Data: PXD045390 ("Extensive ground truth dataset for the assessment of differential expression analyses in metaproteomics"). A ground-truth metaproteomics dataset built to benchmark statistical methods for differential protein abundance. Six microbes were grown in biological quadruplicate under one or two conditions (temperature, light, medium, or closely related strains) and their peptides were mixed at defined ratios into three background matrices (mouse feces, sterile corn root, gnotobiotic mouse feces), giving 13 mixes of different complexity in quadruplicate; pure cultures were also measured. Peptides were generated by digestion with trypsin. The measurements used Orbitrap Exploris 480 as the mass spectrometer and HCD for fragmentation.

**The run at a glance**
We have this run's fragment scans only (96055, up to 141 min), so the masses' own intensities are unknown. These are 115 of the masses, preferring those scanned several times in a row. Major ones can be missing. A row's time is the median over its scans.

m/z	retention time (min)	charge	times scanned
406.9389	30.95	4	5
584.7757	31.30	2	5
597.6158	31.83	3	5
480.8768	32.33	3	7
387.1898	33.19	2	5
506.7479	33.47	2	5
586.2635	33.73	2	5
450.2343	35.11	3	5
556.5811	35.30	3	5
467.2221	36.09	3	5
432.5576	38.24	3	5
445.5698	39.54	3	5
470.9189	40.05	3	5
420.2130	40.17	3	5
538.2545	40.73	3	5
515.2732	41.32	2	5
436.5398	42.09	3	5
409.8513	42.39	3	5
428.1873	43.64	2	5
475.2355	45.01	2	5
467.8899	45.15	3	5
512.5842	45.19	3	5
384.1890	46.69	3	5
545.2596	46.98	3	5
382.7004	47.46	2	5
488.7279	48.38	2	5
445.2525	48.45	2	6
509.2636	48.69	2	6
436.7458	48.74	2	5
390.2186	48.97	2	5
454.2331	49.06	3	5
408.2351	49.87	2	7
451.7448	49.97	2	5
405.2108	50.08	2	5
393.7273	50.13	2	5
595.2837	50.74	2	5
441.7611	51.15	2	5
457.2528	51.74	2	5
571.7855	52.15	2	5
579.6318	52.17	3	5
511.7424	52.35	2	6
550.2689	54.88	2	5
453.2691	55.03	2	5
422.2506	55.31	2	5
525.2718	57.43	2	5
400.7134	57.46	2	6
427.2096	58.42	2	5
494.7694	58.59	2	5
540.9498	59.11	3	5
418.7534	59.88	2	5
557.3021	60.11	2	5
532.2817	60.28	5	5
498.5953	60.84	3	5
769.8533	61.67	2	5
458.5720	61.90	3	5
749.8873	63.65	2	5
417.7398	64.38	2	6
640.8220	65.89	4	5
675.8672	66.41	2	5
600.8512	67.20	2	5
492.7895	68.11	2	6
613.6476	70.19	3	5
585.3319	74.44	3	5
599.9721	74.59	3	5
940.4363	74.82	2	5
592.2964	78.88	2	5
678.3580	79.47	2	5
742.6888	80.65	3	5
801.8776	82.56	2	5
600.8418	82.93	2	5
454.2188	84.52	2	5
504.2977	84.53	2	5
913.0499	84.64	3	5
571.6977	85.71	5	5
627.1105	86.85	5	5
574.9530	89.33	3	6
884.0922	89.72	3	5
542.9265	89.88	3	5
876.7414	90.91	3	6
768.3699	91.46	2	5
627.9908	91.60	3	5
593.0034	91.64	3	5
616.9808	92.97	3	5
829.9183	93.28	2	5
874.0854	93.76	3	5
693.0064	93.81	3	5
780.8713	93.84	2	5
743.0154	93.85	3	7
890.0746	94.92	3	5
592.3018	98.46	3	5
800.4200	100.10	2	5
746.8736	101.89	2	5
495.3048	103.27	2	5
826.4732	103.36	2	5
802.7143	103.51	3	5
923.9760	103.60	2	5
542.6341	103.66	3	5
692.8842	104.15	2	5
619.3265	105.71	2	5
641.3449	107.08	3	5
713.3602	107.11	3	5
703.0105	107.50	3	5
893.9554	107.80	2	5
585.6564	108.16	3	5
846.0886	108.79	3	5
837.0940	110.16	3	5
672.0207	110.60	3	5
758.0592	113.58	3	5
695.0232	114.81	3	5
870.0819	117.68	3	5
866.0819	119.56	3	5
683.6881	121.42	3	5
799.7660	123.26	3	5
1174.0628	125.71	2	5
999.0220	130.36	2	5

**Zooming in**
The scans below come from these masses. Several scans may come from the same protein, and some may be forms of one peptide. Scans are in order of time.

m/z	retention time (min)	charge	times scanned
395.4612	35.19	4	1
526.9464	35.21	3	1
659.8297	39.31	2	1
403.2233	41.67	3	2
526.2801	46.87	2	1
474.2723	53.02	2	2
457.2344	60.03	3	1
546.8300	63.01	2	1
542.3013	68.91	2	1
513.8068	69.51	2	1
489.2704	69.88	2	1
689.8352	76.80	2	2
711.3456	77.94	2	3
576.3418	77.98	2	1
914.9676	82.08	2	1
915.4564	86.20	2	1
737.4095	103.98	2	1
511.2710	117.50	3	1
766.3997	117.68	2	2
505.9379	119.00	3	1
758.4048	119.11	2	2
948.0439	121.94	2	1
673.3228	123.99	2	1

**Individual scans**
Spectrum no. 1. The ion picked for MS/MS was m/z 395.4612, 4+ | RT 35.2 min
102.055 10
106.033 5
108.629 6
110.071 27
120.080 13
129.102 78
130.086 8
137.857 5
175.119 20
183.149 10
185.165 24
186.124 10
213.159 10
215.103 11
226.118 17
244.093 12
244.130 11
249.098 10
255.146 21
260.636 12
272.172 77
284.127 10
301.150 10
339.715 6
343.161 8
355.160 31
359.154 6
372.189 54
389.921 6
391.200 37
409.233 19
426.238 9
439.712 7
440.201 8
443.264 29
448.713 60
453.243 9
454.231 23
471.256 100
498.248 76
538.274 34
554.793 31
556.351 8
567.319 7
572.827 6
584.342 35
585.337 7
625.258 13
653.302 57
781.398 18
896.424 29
Suggested sequence: KGDAVIVDKDEHPR (firm, 99%)
Peak annotations:
immonium E: 102.055
immonium H: 110.071
y1: 175.119
internal VI-28: 185.165
b2: 186.124
internal VI: 213.159
internal VD: 215.103
internal GDA: 244.093
internal DK: 244.130
y2-17: 255.146
y4-18^2: 260.636
y2: 272.172
b3-17: 284.127
b3: 301.150
internal GDAV: 343.161
b4-17: 355.160
internal DKD: 359.154
b4: 372.189
y6^2: 391.200
y3: 409.233
y7-18^2: 439.712
y7-17^2: 440.201
a5: 443.264
y7^2: 448.713
b5-18: 453.243
b5-17: 454.231
b5: 471.256
y8^2: 498.248
y4: 538.274
y9^2: 554.793
b6-17: 567.319
b6: 584.342
y5: 653.302
y6: 781.398
y7: 896.424

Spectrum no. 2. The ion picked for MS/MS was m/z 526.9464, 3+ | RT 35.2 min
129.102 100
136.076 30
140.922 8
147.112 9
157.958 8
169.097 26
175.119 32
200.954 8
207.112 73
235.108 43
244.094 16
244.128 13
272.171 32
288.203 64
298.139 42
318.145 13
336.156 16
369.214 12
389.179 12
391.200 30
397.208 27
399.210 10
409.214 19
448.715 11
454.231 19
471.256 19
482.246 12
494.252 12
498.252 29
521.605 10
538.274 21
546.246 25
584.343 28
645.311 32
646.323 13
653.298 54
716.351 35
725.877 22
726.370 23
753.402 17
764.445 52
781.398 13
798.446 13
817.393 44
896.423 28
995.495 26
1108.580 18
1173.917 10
The same neutral mass as scan 1, in a different charge state and at about the same time. Recurring here: that scan's y2, y4, y5, y6, y6^2, y7, y7^2 and y8^2.
Suggested sequence: KGDAVIVDKDEHPR (firm, 99%)
Peak annotations:
b2-17: 169.097
y1: 175.119
internal GDA: 244.094
y2: 272.171
y5-18^2: 318.145
y6^2: 391.200
y7^2: 448.715
b5-17: 454.231
b5: 471.256
y8^2: 498.252
y4: 538.274
b6: 584.343
y5: 653.298
y13^2: 725.877
y6: 781.398
b8: 798.446
y7: 896.423
y8: 995.495
y9: 1108.580

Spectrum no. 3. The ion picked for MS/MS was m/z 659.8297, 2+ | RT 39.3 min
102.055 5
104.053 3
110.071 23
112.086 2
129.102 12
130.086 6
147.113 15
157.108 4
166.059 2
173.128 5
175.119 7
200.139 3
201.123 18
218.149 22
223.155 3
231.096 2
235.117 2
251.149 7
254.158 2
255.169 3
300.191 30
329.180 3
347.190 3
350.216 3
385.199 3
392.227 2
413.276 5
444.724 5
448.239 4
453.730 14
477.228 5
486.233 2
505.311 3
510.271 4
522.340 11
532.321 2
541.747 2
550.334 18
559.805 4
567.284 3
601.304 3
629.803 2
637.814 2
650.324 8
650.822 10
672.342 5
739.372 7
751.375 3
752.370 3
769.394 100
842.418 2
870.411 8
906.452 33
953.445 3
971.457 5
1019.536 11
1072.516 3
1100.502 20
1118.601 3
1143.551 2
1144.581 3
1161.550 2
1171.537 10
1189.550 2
Suggested sequence: no peptide assigned
Several fragments fit a peptide of similar m/z: RPSPETAMTEAK, charge 2, m/z 659.33; its peaks: y1 147.113, y2 218.149, y3 347.190, y4 448.239, b7 739.372, b8 870.411, b9 971.457, b10 1100.502, y11 1161.550, b11 1171.537

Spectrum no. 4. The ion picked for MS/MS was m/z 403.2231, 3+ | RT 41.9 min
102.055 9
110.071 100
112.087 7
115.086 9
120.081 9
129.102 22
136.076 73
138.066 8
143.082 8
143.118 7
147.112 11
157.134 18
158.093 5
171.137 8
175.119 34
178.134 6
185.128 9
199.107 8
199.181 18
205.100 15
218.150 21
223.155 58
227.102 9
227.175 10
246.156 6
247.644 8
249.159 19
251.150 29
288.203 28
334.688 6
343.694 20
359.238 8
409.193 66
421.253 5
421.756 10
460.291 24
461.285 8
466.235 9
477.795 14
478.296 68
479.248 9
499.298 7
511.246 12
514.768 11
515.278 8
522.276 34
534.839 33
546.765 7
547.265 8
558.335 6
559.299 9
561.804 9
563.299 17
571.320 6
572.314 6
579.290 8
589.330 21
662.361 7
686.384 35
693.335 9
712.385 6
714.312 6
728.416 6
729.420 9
Suggested sequence: RHDIPETLAR (firm, 99%)
Peak annotations:
immonium E: 102.055
immonium H: 110.071
immonium R-17: 112.087
y1-17: 158.093
y1: 175.119
b3^2: 205.100
y2: 246.156
y6-18^2: 334.688
y6^2: 343.694
y3: 359.238
b3: 409.193
y4: 460.291
b4: 522.276
y5-18: 571.320
y5: 589.330
y6: 686.384

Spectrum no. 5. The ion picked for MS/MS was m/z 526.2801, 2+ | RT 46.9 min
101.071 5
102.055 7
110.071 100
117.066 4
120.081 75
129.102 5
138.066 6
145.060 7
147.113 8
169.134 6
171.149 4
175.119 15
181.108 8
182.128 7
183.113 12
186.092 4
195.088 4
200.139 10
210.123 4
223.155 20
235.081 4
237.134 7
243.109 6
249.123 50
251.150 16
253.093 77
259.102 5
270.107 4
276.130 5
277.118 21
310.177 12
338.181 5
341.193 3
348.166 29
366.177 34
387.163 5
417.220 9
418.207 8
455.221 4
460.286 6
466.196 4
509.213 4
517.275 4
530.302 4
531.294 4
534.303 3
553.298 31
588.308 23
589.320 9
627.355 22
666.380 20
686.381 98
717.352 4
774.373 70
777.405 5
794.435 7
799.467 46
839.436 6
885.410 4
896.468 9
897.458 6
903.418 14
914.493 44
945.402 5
Compared with scan 4, this peptide measures about 156.10 Da lighter. Shared peaks include scan 4's y1, y4 and y6. Shifted by that mass: scan 4's b3 to 253.093 (b2 here), b4 to 366.177 (b3 here).
Suggested sequence: HDIPETLAR (firm, 99%)
Peak annotations:
immonium E: 102.055
immonium H: 110.071
y1: 175.119
b2-18: 235.081
b2: 253.093
a3: 338.181
b3-18: 348.166
b3: 366.177
y4: 460.286
precursor-18^2: 517.275
y6: 686.381
y7: 799.467
y8-17: 897.458
y8: 914.493
Looks chimeric with: SGNQLGSVYK, charge 2, m/z 526.77; its peaks: b2 145.060, y1 147.113, b3 259.102, y2 310.177, b4 387.163, y5 553.298, y6 666.380, y7 794.435

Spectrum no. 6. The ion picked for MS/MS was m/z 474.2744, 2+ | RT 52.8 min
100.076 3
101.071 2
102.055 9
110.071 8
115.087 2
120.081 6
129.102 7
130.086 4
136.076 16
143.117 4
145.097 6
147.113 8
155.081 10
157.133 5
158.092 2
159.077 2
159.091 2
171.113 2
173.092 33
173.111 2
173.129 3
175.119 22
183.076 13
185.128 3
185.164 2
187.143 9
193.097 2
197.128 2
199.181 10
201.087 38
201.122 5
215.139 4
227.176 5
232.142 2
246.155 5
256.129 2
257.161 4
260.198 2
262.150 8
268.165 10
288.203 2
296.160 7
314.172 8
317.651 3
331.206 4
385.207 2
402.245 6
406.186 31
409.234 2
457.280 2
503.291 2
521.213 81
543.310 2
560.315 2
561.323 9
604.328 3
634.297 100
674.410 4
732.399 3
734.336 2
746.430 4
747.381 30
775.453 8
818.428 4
Suggested sequence: ATTIETLAK (firm, 98%)
Peak annotations:
immonium E: 102.055
y1-18: 129.102
y1-17: 130.086
a2: 145.097
y1: 147.113
b2-18: 155.081
b2: 173.092
y2-17: 201.122
b3-18: 256.129
y5-18: 543.310
y5: 561.323
y6: 674.410
y7: 775.453
Looks chimeric with: EAILDC[Carbamidomethyl]AR, charge 2, m/z 474.23; its peaks: y1 175.119, b2 201.087, y2 246.155, b3 314.172, y3 406.186, y4 521.213, y5 634.297, y6 747.381

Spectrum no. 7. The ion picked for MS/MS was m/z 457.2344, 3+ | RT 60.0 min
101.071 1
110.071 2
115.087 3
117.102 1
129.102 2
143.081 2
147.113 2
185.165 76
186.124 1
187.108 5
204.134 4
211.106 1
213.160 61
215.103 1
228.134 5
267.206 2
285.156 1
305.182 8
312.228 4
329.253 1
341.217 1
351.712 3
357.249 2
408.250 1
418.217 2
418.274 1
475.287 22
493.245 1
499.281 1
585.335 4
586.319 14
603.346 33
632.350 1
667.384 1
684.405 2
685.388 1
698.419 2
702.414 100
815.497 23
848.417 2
Suggested sequence: AAEIHDTTIGWR (fair, 70%); none of these (speculative, 30%)
Peak annotations:
immonium H: 110.071
a2: 115.087
b2: 143.081
y3: 418.217
y8^2: 493.245
y5: 632.350
y7: 848.417
Looks chimeric with: VLVQGLTGK, charge 2, m/z 457.79; its peaks: y1 147.113, y2 204.134, b2 213.160, y3 305.182, b3 312.228, y5 475.287, y6 603.346, y7 702.414, y8 815.497

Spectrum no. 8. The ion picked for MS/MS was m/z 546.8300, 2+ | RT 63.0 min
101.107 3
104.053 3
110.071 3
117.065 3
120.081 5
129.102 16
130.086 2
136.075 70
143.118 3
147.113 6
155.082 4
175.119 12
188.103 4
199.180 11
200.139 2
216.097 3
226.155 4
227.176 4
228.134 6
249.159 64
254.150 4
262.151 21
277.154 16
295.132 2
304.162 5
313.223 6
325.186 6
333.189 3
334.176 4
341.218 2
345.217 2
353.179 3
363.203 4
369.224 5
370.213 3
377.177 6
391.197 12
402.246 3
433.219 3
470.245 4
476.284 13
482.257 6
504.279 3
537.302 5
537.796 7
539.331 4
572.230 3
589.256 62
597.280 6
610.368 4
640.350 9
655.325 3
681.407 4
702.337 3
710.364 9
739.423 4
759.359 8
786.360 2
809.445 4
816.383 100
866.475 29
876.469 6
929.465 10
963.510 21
Suggested sequence: ILGGAAAAVPPR (good, 90%)
Peak annotations:
y1: 175.119
a2: 199.180
b2: 227.176
a4: 313.223
b4: 341.218
y3: 369.224
y5: 539.331
y6: 610.368
y7: 681.407
y10: 866.475
Looks chimeric with: YLGGIPDDSR, charge 2, m/z 546.77; its peaks: y2 262.151, b2 277.154, b3 334.176, y3 377.177, b4 391.197, b5 504.279, y5 589.256, y6 702.337, y7 759.359, y8 816.383, y9 929.465

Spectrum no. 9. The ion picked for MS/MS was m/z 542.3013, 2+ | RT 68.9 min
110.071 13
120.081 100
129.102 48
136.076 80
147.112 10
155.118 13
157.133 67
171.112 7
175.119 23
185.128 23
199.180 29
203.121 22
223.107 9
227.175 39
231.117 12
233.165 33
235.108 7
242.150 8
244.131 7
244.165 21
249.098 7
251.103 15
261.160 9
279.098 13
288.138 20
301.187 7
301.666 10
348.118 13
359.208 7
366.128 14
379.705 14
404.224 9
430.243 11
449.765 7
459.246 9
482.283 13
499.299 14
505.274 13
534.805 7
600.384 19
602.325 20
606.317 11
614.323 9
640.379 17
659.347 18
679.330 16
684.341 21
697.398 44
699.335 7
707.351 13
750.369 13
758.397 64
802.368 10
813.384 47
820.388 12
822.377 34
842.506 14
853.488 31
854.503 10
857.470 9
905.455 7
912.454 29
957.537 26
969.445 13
Suggested sequence: VMGVGPIPASR (good, 90%)
Peak annotations:
y1: 175.119
a2: 203.121
b2: 231.117
b3: 288.138
y4: 430.243
y6: 640.379
y7: 697.398
y9: 853.488

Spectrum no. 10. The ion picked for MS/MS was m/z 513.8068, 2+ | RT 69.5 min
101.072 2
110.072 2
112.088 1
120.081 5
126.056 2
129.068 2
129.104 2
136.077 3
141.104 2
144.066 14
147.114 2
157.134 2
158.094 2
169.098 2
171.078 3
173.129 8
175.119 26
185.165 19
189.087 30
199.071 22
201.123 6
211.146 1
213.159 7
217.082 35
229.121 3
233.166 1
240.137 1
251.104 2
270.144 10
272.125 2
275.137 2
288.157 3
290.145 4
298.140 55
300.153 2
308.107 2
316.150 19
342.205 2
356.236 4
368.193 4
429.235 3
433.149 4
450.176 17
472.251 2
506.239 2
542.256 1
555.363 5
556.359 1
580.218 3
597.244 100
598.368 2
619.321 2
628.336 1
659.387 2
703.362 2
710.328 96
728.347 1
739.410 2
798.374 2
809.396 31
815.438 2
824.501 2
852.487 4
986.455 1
Suggested sequence: TDRVPAVLR (speculative, 35%); none of these (fair, 65%)
Peak annotations:
immonium R-17: 112.088
y1-17: 158.094
y1: 175.119
a2: 189.087
b2-18: 199.071
b2: 217.082
b4: 472.251
y5: 555.363
b7: 739.410
a8: 824.501
b8: 852.487
Looks chimeric with: DTVIFC[Carbamidomethyl]DR, charge 2, m/z 513.24; its peaks: y2 290.145, b3 316.150, b4 429.235, y3 450.176, y4 597.244, y5 710.328, y6 809.396

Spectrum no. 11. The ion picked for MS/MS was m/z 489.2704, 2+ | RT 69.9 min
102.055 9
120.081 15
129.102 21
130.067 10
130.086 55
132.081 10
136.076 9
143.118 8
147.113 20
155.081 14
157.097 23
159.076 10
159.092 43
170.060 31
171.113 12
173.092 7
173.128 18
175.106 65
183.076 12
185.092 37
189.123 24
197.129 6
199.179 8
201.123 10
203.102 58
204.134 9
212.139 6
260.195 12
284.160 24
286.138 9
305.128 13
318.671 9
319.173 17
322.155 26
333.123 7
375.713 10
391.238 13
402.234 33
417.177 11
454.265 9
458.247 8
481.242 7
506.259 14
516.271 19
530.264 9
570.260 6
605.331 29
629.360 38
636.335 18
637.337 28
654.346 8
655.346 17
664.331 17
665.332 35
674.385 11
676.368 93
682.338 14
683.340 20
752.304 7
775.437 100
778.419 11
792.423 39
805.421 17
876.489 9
Suggested sequence: TTVAVDMLK (firm, 99%)
Peak annotations:
y1-18: 129.102
y1-17: 130.086
internal VA-28: 143.118
y1: 147.113
internal VA: 171.113
internal TV-28: 173.128
a2: 175.106
b2-18: 185.092
internal TV: 201.123
b2: 203.102
y2: 260.195
b3-18: 284.160
internal AVD: 286.138
y3: 391.238
internal AVDM: 417.177
b5-18: 454.265
y4: 506.259
y5: 605.331
y6: 676.368
y7: 775.437
y8: 876.489

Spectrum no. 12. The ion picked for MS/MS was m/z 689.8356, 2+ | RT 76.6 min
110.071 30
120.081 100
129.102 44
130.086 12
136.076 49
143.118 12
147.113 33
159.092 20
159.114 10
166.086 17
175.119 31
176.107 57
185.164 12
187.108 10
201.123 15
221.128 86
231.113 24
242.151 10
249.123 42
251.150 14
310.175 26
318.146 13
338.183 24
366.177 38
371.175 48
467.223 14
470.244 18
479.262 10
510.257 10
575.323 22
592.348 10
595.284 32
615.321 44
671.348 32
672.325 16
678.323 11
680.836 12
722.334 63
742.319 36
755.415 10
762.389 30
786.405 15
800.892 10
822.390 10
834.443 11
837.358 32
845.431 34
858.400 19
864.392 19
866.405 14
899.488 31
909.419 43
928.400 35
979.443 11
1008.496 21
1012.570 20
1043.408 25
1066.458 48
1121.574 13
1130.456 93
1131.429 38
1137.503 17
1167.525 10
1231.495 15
Suggested sequence: C[Carbamidomethyl]PLVM[Oxidation]FPASGGAR (firm, 99%)
Peak annotations:
immonium F: 120.081
y1: 175.119
b3: 371.175
b4: 470.244
y7: 615.321
precursor-18^2: 680.836
y8: 762.389
y9-64: 845.431
y9: 909.419
y10: 1008.496
y11: 1121.574
Looks chimeric with: FTSDWM[Oxidation]QEYR, charge 2, m/z 689.79; its peaks: b2 249.123, y2 338.183, y3 467.223, y4 595.284, y5 742.319, y6 928.400, y8 1130.456

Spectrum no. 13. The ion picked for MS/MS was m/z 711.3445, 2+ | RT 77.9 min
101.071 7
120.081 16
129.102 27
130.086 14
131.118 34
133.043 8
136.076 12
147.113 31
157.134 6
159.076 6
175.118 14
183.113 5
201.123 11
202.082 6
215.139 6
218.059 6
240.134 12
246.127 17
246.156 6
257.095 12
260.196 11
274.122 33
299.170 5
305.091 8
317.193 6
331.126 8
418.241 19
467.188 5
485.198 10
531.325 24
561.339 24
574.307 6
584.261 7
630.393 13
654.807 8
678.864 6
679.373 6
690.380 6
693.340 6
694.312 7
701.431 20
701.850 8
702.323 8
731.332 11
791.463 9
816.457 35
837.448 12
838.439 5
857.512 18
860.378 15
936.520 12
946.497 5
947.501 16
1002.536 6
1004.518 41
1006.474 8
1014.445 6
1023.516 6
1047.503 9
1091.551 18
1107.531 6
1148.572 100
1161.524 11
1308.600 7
Suggested sequence: LC[Carbamidomethyl]GSGMDAVITAAR (firm, 99%)
Peak annotations:
immonium C(cam): 133.043
y1: 175.118
internal GSG: 202.082
internal IT: 215.139
internal C[Carbamidomethyl]G: 218.059
a2: 246.127
y2: 246.156
b2: 274.122
internal C[Carbamidomethyl]GS: 305.091
y3: 317.193
y4: 418.241
y5: 531.325
y6: 630.393
y13^2: 654.807
y7: 701.431
y8: 816.457
y9: 947.501
y10: 1004.518
y11: 1091.551
y12: 1148.572
y13: 1308.600

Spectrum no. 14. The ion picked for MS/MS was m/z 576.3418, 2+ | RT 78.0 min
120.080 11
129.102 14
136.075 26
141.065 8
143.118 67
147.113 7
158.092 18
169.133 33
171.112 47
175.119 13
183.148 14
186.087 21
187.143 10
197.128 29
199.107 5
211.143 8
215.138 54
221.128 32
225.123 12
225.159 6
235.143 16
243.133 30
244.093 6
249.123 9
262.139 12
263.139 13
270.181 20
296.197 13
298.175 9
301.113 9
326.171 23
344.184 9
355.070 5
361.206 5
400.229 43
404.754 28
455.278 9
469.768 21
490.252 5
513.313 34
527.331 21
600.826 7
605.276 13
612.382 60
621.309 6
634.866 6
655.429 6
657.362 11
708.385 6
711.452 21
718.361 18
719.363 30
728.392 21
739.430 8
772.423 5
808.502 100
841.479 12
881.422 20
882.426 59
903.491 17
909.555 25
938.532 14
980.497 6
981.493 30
Suggested sequence: EITPVVIPQR (firm, 99%)
Peak annotations:
y1-17: 158.092
y1: 175.119
a2: 215.138
b2-18: 225.123
b2: 243.133
internal PVV: 296.197
internal TPV: 298.175
b3-18: 326.171
b3: 344.184
y3: 400.229
y7^2: 404.754
y8^2: 455.278
y4: 513.313
y5: 612.382
y6: 711.452
y7: 808.502
y8: 909.555

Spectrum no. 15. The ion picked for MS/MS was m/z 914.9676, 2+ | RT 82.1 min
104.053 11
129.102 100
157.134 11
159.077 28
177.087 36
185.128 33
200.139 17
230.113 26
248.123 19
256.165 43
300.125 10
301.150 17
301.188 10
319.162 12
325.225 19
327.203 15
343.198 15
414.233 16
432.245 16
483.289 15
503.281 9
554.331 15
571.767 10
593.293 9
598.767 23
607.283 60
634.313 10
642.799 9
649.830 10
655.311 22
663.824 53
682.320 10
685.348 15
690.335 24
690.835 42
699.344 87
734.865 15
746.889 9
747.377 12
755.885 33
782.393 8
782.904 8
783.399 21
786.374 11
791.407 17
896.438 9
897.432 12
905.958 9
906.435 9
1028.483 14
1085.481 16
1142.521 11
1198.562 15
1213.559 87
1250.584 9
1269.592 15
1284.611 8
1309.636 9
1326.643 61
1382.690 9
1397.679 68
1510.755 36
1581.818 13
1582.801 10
Suggested sequence: KPVSAANDMNGGAIALAASA (firm, 99%)
Peak annotations:
immonium M: 104.053
internal AI-28: 157.134
y2-18: 159.077
y2: 177.087
internal AI: 185.128
y3-18: 230.113
y3: 248.123
internal AIA: 256.165
y4-18: 301.150
y4: 319.162
b3: 325.225
internal ALAA: 327.203
internal LAAS: 343.198
y5-18: 414.233
y5: 432.245
b5: 483.289
y6: 503.281
b6: 554.331
b12^2: 571.767
b13-17^2: 598.767
b13^2: 607.283
b14-17^2: 655.311
b14^2: 663.824
b15-18^2: 690.335
b15-17^2: 690.835
b15^2: 699.344
b16-17^2: 747.377
b16^2: 755.885
b17-18^2: 782.393
b8: 783.399
b17^2: 791.407
precursor-18^2: 905.958
b10: 1028.483
b12: 1142.521
b13: 1213.559
b14: 1326.643
b15: 1397.679
b16: 1510.755

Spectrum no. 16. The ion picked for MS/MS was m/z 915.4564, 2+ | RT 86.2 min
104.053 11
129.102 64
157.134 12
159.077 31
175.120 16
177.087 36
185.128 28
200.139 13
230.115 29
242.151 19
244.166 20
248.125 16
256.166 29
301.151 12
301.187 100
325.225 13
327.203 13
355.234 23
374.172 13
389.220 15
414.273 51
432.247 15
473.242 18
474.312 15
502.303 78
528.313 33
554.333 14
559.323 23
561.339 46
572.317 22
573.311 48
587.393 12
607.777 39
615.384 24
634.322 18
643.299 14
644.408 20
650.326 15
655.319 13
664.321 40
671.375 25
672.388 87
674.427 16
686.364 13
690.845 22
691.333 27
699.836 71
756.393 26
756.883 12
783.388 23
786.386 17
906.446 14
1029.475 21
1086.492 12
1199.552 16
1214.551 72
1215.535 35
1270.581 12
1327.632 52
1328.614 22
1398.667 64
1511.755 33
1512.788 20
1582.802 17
Against scan 15, this peptide measures about 0.98 Da heavier. Shared peaks include scan 15's b3, b6, b8, y2, y3 and y5. Shifted by that mass, divided by the ion's charge: that scan's b10 to 1029.475, b13 to 1214.551, b13^2 to 607.777, b14 to 1327.632, b14^2 to 664.321.
Suggested sequence: KPVSAANDMN[Deamidated]GGAIALAASA (good, 90%); KPVSAAN[Deamidated]DMNGGAIALAASA (speculative, 5%)
Peak annotations, assuming the first:
immonium M: 104.053
internal AI-28: 157.134
y2-18: 159.077
y2: 177.087
internal AI: 185.128
y3-18: 230.115
internal GAI: 242.151
y3: 248.125
internal AIA: 256.166
y4-18: 301.151
b3: 325.225
internal ALAA: 327.203
y5: 432.247
b6: 554.333
b13^2: 607.777
b14-18^2: 655.319
b14^2: 664.321
b15-18^2: 690.845
b15-17^2: 691.333
b15^2: 699.836
b16^2: 756.393
b8: 783.388
precursor-18^2: 906.446
b10: 1029.475
b11: 1086.492
b13: 1214.551
b14: 1327.632
b15: 1398.667
b16: 1511.755
b17: 1582.802

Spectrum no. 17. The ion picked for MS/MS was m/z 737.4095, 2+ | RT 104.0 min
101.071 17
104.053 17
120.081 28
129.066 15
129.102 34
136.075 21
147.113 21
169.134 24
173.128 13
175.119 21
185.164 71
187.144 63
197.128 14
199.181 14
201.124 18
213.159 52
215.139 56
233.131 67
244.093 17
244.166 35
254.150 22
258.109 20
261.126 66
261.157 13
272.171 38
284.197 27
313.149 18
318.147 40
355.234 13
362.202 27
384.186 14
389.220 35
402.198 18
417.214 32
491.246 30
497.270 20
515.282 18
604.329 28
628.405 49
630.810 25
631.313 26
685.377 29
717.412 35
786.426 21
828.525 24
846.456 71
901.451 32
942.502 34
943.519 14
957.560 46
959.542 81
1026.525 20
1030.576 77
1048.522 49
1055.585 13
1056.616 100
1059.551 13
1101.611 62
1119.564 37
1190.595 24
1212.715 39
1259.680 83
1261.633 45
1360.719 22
Suggested sequence: ITGTAALELLETGGK (firm, 99%)
Peak annotations:
y1-18: 129.102
y1: 147.113
a2: 187.144
b2-18: 197.128
b2: 215.139
a3: 244.166
b3-18: 254.150
y3: 261.157
y4: 362.202
y5: 491.246
b6-18: 497.270
b6: 515.282
y6: 604.329
y7: 717.412
y8: 846.456
y9: 959.542
y10: 1030.576
y11: 1101.611
y13: 1259.680
y14: 1360.719
Looks chimeric with: VIAAAFDTPAVGWR, charge 2, m/z 737.39; its peaks: y1 175.119, b2 213.159, b3 284.197, b4 355.234, y6 685.377, y7 786.426, y8 901.451, y9 1048.522, y10 1119.564, y11 1190.595, y12 1261.633

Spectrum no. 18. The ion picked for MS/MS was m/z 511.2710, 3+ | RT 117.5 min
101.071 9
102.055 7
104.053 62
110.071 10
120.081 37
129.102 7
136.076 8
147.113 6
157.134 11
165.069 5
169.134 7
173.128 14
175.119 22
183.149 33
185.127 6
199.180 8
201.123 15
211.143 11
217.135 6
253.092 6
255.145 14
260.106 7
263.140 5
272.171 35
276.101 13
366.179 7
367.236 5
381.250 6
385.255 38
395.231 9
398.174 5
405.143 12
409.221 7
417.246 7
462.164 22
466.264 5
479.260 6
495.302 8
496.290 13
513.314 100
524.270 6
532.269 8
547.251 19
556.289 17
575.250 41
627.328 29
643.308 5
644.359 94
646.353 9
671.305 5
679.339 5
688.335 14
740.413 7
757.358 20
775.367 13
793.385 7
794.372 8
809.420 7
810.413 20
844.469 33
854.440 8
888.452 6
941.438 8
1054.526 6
Suggested sequence: M[Oxidation]QEGILSLMQLPR (firm, 99%)
Peak annotations:
immonium Q: 101.071
immonium E: 102.055
immonium M: 104.053
internal LS-28: 173.128
y1: 175.119
internal LP-28: 183.149
internal LS: 201.123
internal LP: 211.143
y2-17: 255.145
internal MQ: 260.106
y2: 272.171
b2: 276.101
y3: 385.255
b3: 405.143
b4: 462.164
y4-18: 495.302
y4-17: 496.290
y4: 513.314
a5: 547.251
b5: 575.250
y5-17: 627.328
y5: 644.359
b6-17: 671.305
b6: 688.335
y6-17: 740.413
b7-18: 757.358
b7: 775.367
y7: 844.469
b8: 888.452

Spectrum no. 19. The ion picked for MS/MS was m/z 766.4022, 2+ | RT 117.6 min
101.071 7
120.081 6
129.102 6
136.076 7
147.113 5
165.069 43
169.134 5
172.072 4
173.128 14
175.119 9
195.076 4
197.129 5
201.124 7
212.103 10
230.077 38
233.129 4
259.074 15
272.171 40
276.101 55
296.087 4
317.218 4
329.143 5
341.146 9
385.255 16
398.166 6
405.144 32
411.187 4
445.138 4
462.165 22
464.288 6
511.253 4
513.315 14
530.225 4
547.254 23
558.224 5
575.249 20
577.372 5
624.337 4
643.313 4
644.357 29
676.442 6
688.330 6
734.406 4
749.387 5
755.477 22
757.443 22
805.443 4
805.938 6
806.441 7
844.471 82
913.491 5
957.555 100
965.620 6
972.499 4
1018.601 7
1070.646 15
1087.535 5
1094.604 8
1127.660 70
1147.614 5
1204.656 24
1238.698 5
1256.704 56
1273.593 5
Same neutral mass as scan 18, in a different charge state and at about the same time. Recurring here: that scan's b5, b6, y1, y2, y3, y4, y5 and y7.
Suggested sequence: M[Oxidation]QEGILSLMQLPR (firm, 99%)
Peak annotations:
immonium Q: 101.071
internal LS-28: 173.128
y1: 175.119
internal LS: 201.124
b2-64: 212.103
b2-17: 259.074
y2: 272.171
b2: 276.101
b3-64: 341.146
y3: 385.255
b4-64: 398.166
b3: 405.144
b4-17: 445.138
b4: 462.165
b5-64: 511.253
y4: 513.315
a5: 547.254
b5-17: 558.224
b5: 575.249
b6-64: 624.337
y5: 644.357
b6: 688.330
precursor-64^2: 734.406
y6: 757.443
y7: 844.471
y8: 957.555
y9: 1070.646
y10: 1127.660
y11-18: 1238.698
y11: 1256.704
Looks chimeric with: DNVGEDNIVIFGLK, charge 2, m/z 766.90; its peaks: y1 147.113, b2 230.077, y3 317.218, b3 329.143, y4 464.288, y5 577.372, y6 676.442, y11 1204.656

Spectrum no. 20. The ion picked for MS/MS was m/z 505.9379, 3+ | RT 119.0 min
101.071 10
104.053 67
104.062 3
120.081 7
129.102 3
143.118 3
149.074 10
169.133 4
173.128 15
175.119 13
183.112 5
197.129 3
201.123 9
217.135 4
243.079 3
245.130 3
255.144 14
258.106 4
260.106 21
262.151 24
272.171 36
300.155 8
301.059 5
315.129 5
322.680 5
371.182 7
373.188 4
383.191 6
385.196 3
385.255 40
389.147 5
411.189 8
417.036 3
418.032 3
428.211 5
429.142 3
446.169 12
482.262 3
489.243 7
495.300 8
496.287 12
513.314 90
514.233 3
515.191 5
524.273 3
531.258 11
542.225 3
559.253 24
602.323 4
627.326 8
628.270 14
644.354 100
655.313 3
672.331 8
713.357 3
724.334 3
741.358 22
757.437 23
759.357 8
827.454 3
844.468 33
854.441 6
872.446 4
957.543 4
Against scan 19, the neutral mass is about 16.00 Da lighter. Shared peaks include scan 19's y1, y2, y3, y4, y5, y6, y7 and y8. Moved by the same mass: scan 19's b2 to 260.106, b3 to 389.147, b4 to 446.169, b5 to 559.253, b6 to 672.331.
Suggested sequence: MQEGILSLMQLPR (firm, 99%)
Peak annotations:
immonium Q: 101.071
immonium M: 104.053
internal LS-28: 173.128
y1: 175.119
internal LS-18: 183.112
internal LS: 201.123
internal LM-28: 217.135
b2-17: 243.079
internal LM: 245.130
y2-17: 255.144
internal QE: 258.106
b2: 260.106
y2: 272.171
internal EGI: 300.155
internal QEG: 315.129
y5^2: 322.680
internal LMQ: 373.188
y3: 385.255
b3: 389.147
internal QEGI: 428.211
b4-17: 429.142
b4: 446.169
y4-18: 495.300
y4-17: 496.287
y4: 513.314
a5: 531.258
b5-17: 542.225
b5: 559.253
y5-17: 627.326
y5: 644.354
b6-17: 655.313
b6: 672.331
b7-18: 741.358
y6: 757.437
y7: 844.468
b8-18: 854.441
b8: 872.446
y8: 957.543

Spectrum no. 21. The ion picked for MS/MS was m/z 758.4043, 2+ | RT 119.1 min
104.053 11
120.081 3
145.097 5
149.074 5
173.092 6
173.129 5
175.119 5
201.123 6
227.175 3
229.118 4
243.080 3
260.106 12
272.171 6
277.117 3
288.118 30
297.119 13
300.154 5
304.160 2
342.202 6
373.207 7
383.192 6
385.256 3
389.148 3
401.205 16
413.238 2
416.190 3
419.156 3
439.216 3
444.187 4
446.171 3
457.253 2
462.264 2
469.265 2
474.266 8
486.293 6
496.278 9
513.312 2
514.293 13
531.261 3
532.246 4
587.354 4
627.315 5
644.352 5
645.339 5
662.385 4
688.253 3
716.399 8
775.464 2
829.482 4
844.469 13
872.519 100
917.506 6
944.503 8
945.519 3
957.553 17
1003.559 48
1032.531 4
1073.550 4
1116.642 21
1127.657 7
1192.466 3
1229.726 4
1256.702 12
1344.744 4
The same neutral mass as scan 20, at another charge and at about the same time. Recurring here: scan 20's b4, y1, y2, y3, y4, y5, y7 and y8.
Suggested sequence: MQEGILSLMQLPR (firm, 99%)
Peak annotations:
immonium M: 104.053
y1: 175.119
b2-17: 243.080
b2: 260.106
y2: 272.171
internal EGI: 300.154
y3: 385.256
b3: 389.148
internal EGIL: 413.238
b4: 446.171
y4: 513.312
y5: 644.352
y7: 844.469
y8: 957.553
y10: 1127.657
y11: 1256.702

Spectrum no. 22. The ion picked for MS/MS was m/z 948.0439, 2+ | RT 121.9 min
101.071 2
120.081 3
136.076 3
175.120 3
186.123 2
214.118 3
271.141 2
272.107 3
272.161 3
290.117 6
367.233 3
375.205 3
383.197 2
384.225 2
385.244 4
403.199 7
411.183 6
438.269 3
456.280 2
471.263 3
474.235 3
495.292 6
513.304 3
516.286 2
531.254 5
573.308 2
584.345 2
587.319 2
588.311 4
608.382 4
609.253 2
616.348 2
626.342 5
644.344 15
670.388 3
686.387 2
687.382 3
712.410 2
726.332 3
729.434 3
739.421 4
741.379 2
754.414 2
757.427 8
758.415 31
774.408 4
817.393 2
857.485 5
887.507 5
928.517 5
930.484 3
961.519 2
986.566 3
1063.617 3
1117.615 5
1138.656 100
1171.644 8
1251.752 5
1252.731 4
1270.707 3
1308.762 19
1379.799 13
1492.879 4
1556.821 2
Suggested sequence: MSALLAGLPIAVPGTTINR (firm, 99%)
Peak annotations:
y1: 175.120
b3-18: 272.107
internal SAL: 272.161
b3: 290.117
a4: 375.205
internal SALL: 385.244
b4: 403.199
b5: 516.286
b6: 587.319
a7: 616.348
b7: 644.344
a8: 729.434
b8-18: 739.421
b8: 757.427
y7: 758.415
y8: 857.485
y9: 928.517
y11: 1138.656
y12: 1251.752
y13: 1308.762
y14: 1379.799
y15: 1492.879

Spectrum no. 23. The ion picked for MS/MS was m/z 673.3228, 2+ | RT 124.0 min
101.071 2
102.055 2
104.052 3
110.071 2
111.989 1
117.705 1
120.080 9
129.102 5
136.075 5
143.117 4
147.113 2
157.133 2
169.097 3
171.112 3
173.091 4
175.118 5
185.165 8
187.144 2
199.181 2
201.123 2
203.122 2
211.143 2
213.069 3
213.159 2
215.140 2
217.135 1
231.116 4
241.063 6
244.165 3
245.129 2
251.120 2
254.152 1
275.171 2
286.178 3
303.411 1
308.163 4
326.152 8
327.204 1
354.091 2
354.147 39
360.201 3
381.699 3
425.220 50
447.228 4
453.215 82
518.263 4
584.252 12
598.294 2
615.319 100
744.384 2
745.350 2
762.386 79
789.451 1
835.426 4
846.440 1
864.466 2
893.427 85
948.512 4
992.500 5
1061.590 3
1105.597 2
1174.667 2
Relative to scan 12, this peptide measures about 33.03 Da lighter. Shared peaks include scan 12's y1, y7 and y8.
Suggested sequence: C[Pyro-carbamidomethyl]PLVMFPASGGAR (fair, 75%); none of these (speculative, 25%)
Peak annotations:
immonium M: 104.052
immonium F: 120.080
internal PA: 169.097
y1: 175.118
internal LV-28: 185.165
internal VM-28: 203.122
internal PL: 211.143
a2: 213.069
internal LV: 213.159
internal VM: 231.116
b2: 241.063
internal FP: 245.129
y7^2: 308.163
a3: 326.152
b3: 354.147
y4: 360.201
y8^2: 381.699
a4: 425.220
y5: 447.228
b4: 453.215
y6: 518.263
b5: 584.252
y7-17: 598.294
y7: 615.319
y8: 762.386
y9: 893.427
y10: 992.500

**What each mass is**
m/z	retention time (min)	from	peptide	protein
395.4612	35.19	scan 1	KGDAVIVDKDEHPR	pcaF
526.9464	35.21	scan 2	KGDAVIVDKDEHPR	pcaF
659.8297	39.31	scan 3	unknown	-
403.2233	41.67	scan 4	RHDIPETLAR	accD
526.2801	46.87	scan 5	HDIPETLAR	accD
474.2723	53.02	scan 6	ATTIETLAK	pcaF
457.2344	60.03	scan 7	AAEIHDTTIGWR (uncertain)	pcaF, if the peptide is right
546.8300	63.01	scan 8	ILGGAAAAVPPR	pcaF
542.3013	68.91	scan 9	VMGVGPIPASR	pcaF
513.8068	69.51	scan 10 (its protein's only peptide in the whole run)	TDRVPAVLR (only a guess)	DeoR/GlpR transcriptional regulator (A0A444IBQ6), if the peptide is right (rests on one peptide)
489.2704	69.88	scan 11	TTVAVDMLK	accD
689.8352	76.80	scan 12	C[Carbamidomethyl]PLVM[Oxidation]FPASGGAR	accD
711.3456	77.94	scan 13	LC[Carbamidomethyl]GSGMDAVITAAR	pcaF
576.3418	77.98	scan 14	EITPVVIPQR	pcaF
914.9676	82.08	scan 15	KPVSAANDMNGGAIALAASA	accD
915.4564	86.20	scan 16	KPVSAANDMN[Deamidated]GGAIALAASA (site uncertain)	accD
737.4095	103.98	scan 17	ITGTAALELLETGGK	pcaF
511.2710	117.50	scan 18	M[Oxidation]QEGILSLMQLPR	accD
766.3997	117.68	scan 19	M[Oxidation]QEGILSLMQLPR	accD
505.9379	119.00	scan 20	MQEGILSLMQLPR	accD
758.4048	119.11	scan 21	MQEGILSLMQLPR	accD
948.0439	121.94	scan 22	MSALLAGLPIAVPGTTINR	pcaF
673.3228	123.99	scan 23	C[Pyro-carbamidomethyl]PLVMFPASGGAR (uncertain)	accD, if the peptide is right

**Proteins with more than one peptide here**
- Scans 1, 2, 6, 8, 9, 13, 14, 17 and 22: 8 peptides of Beta-ketoadipyl-CoA thiolase (pcaF, Q1M698, Rhizobium johnstonii). These scans cover residues 70-102, 204-236, 282-304 and 366-380 of its 401 residues. Scan 7 may belong here too.
- Scans 4, 5, 11, 12, 15, 16, 18, 19, 20 and 21: 6 peptides of Acetyl-coenzyme A carboxylase carboxyl transferase subunit beta (accD, Q1MND4, Rhizobium johnstonii). These scans cover residues 156-190, 265-274 and 282-301 of its 301 residues. Scan 23 may belong here too.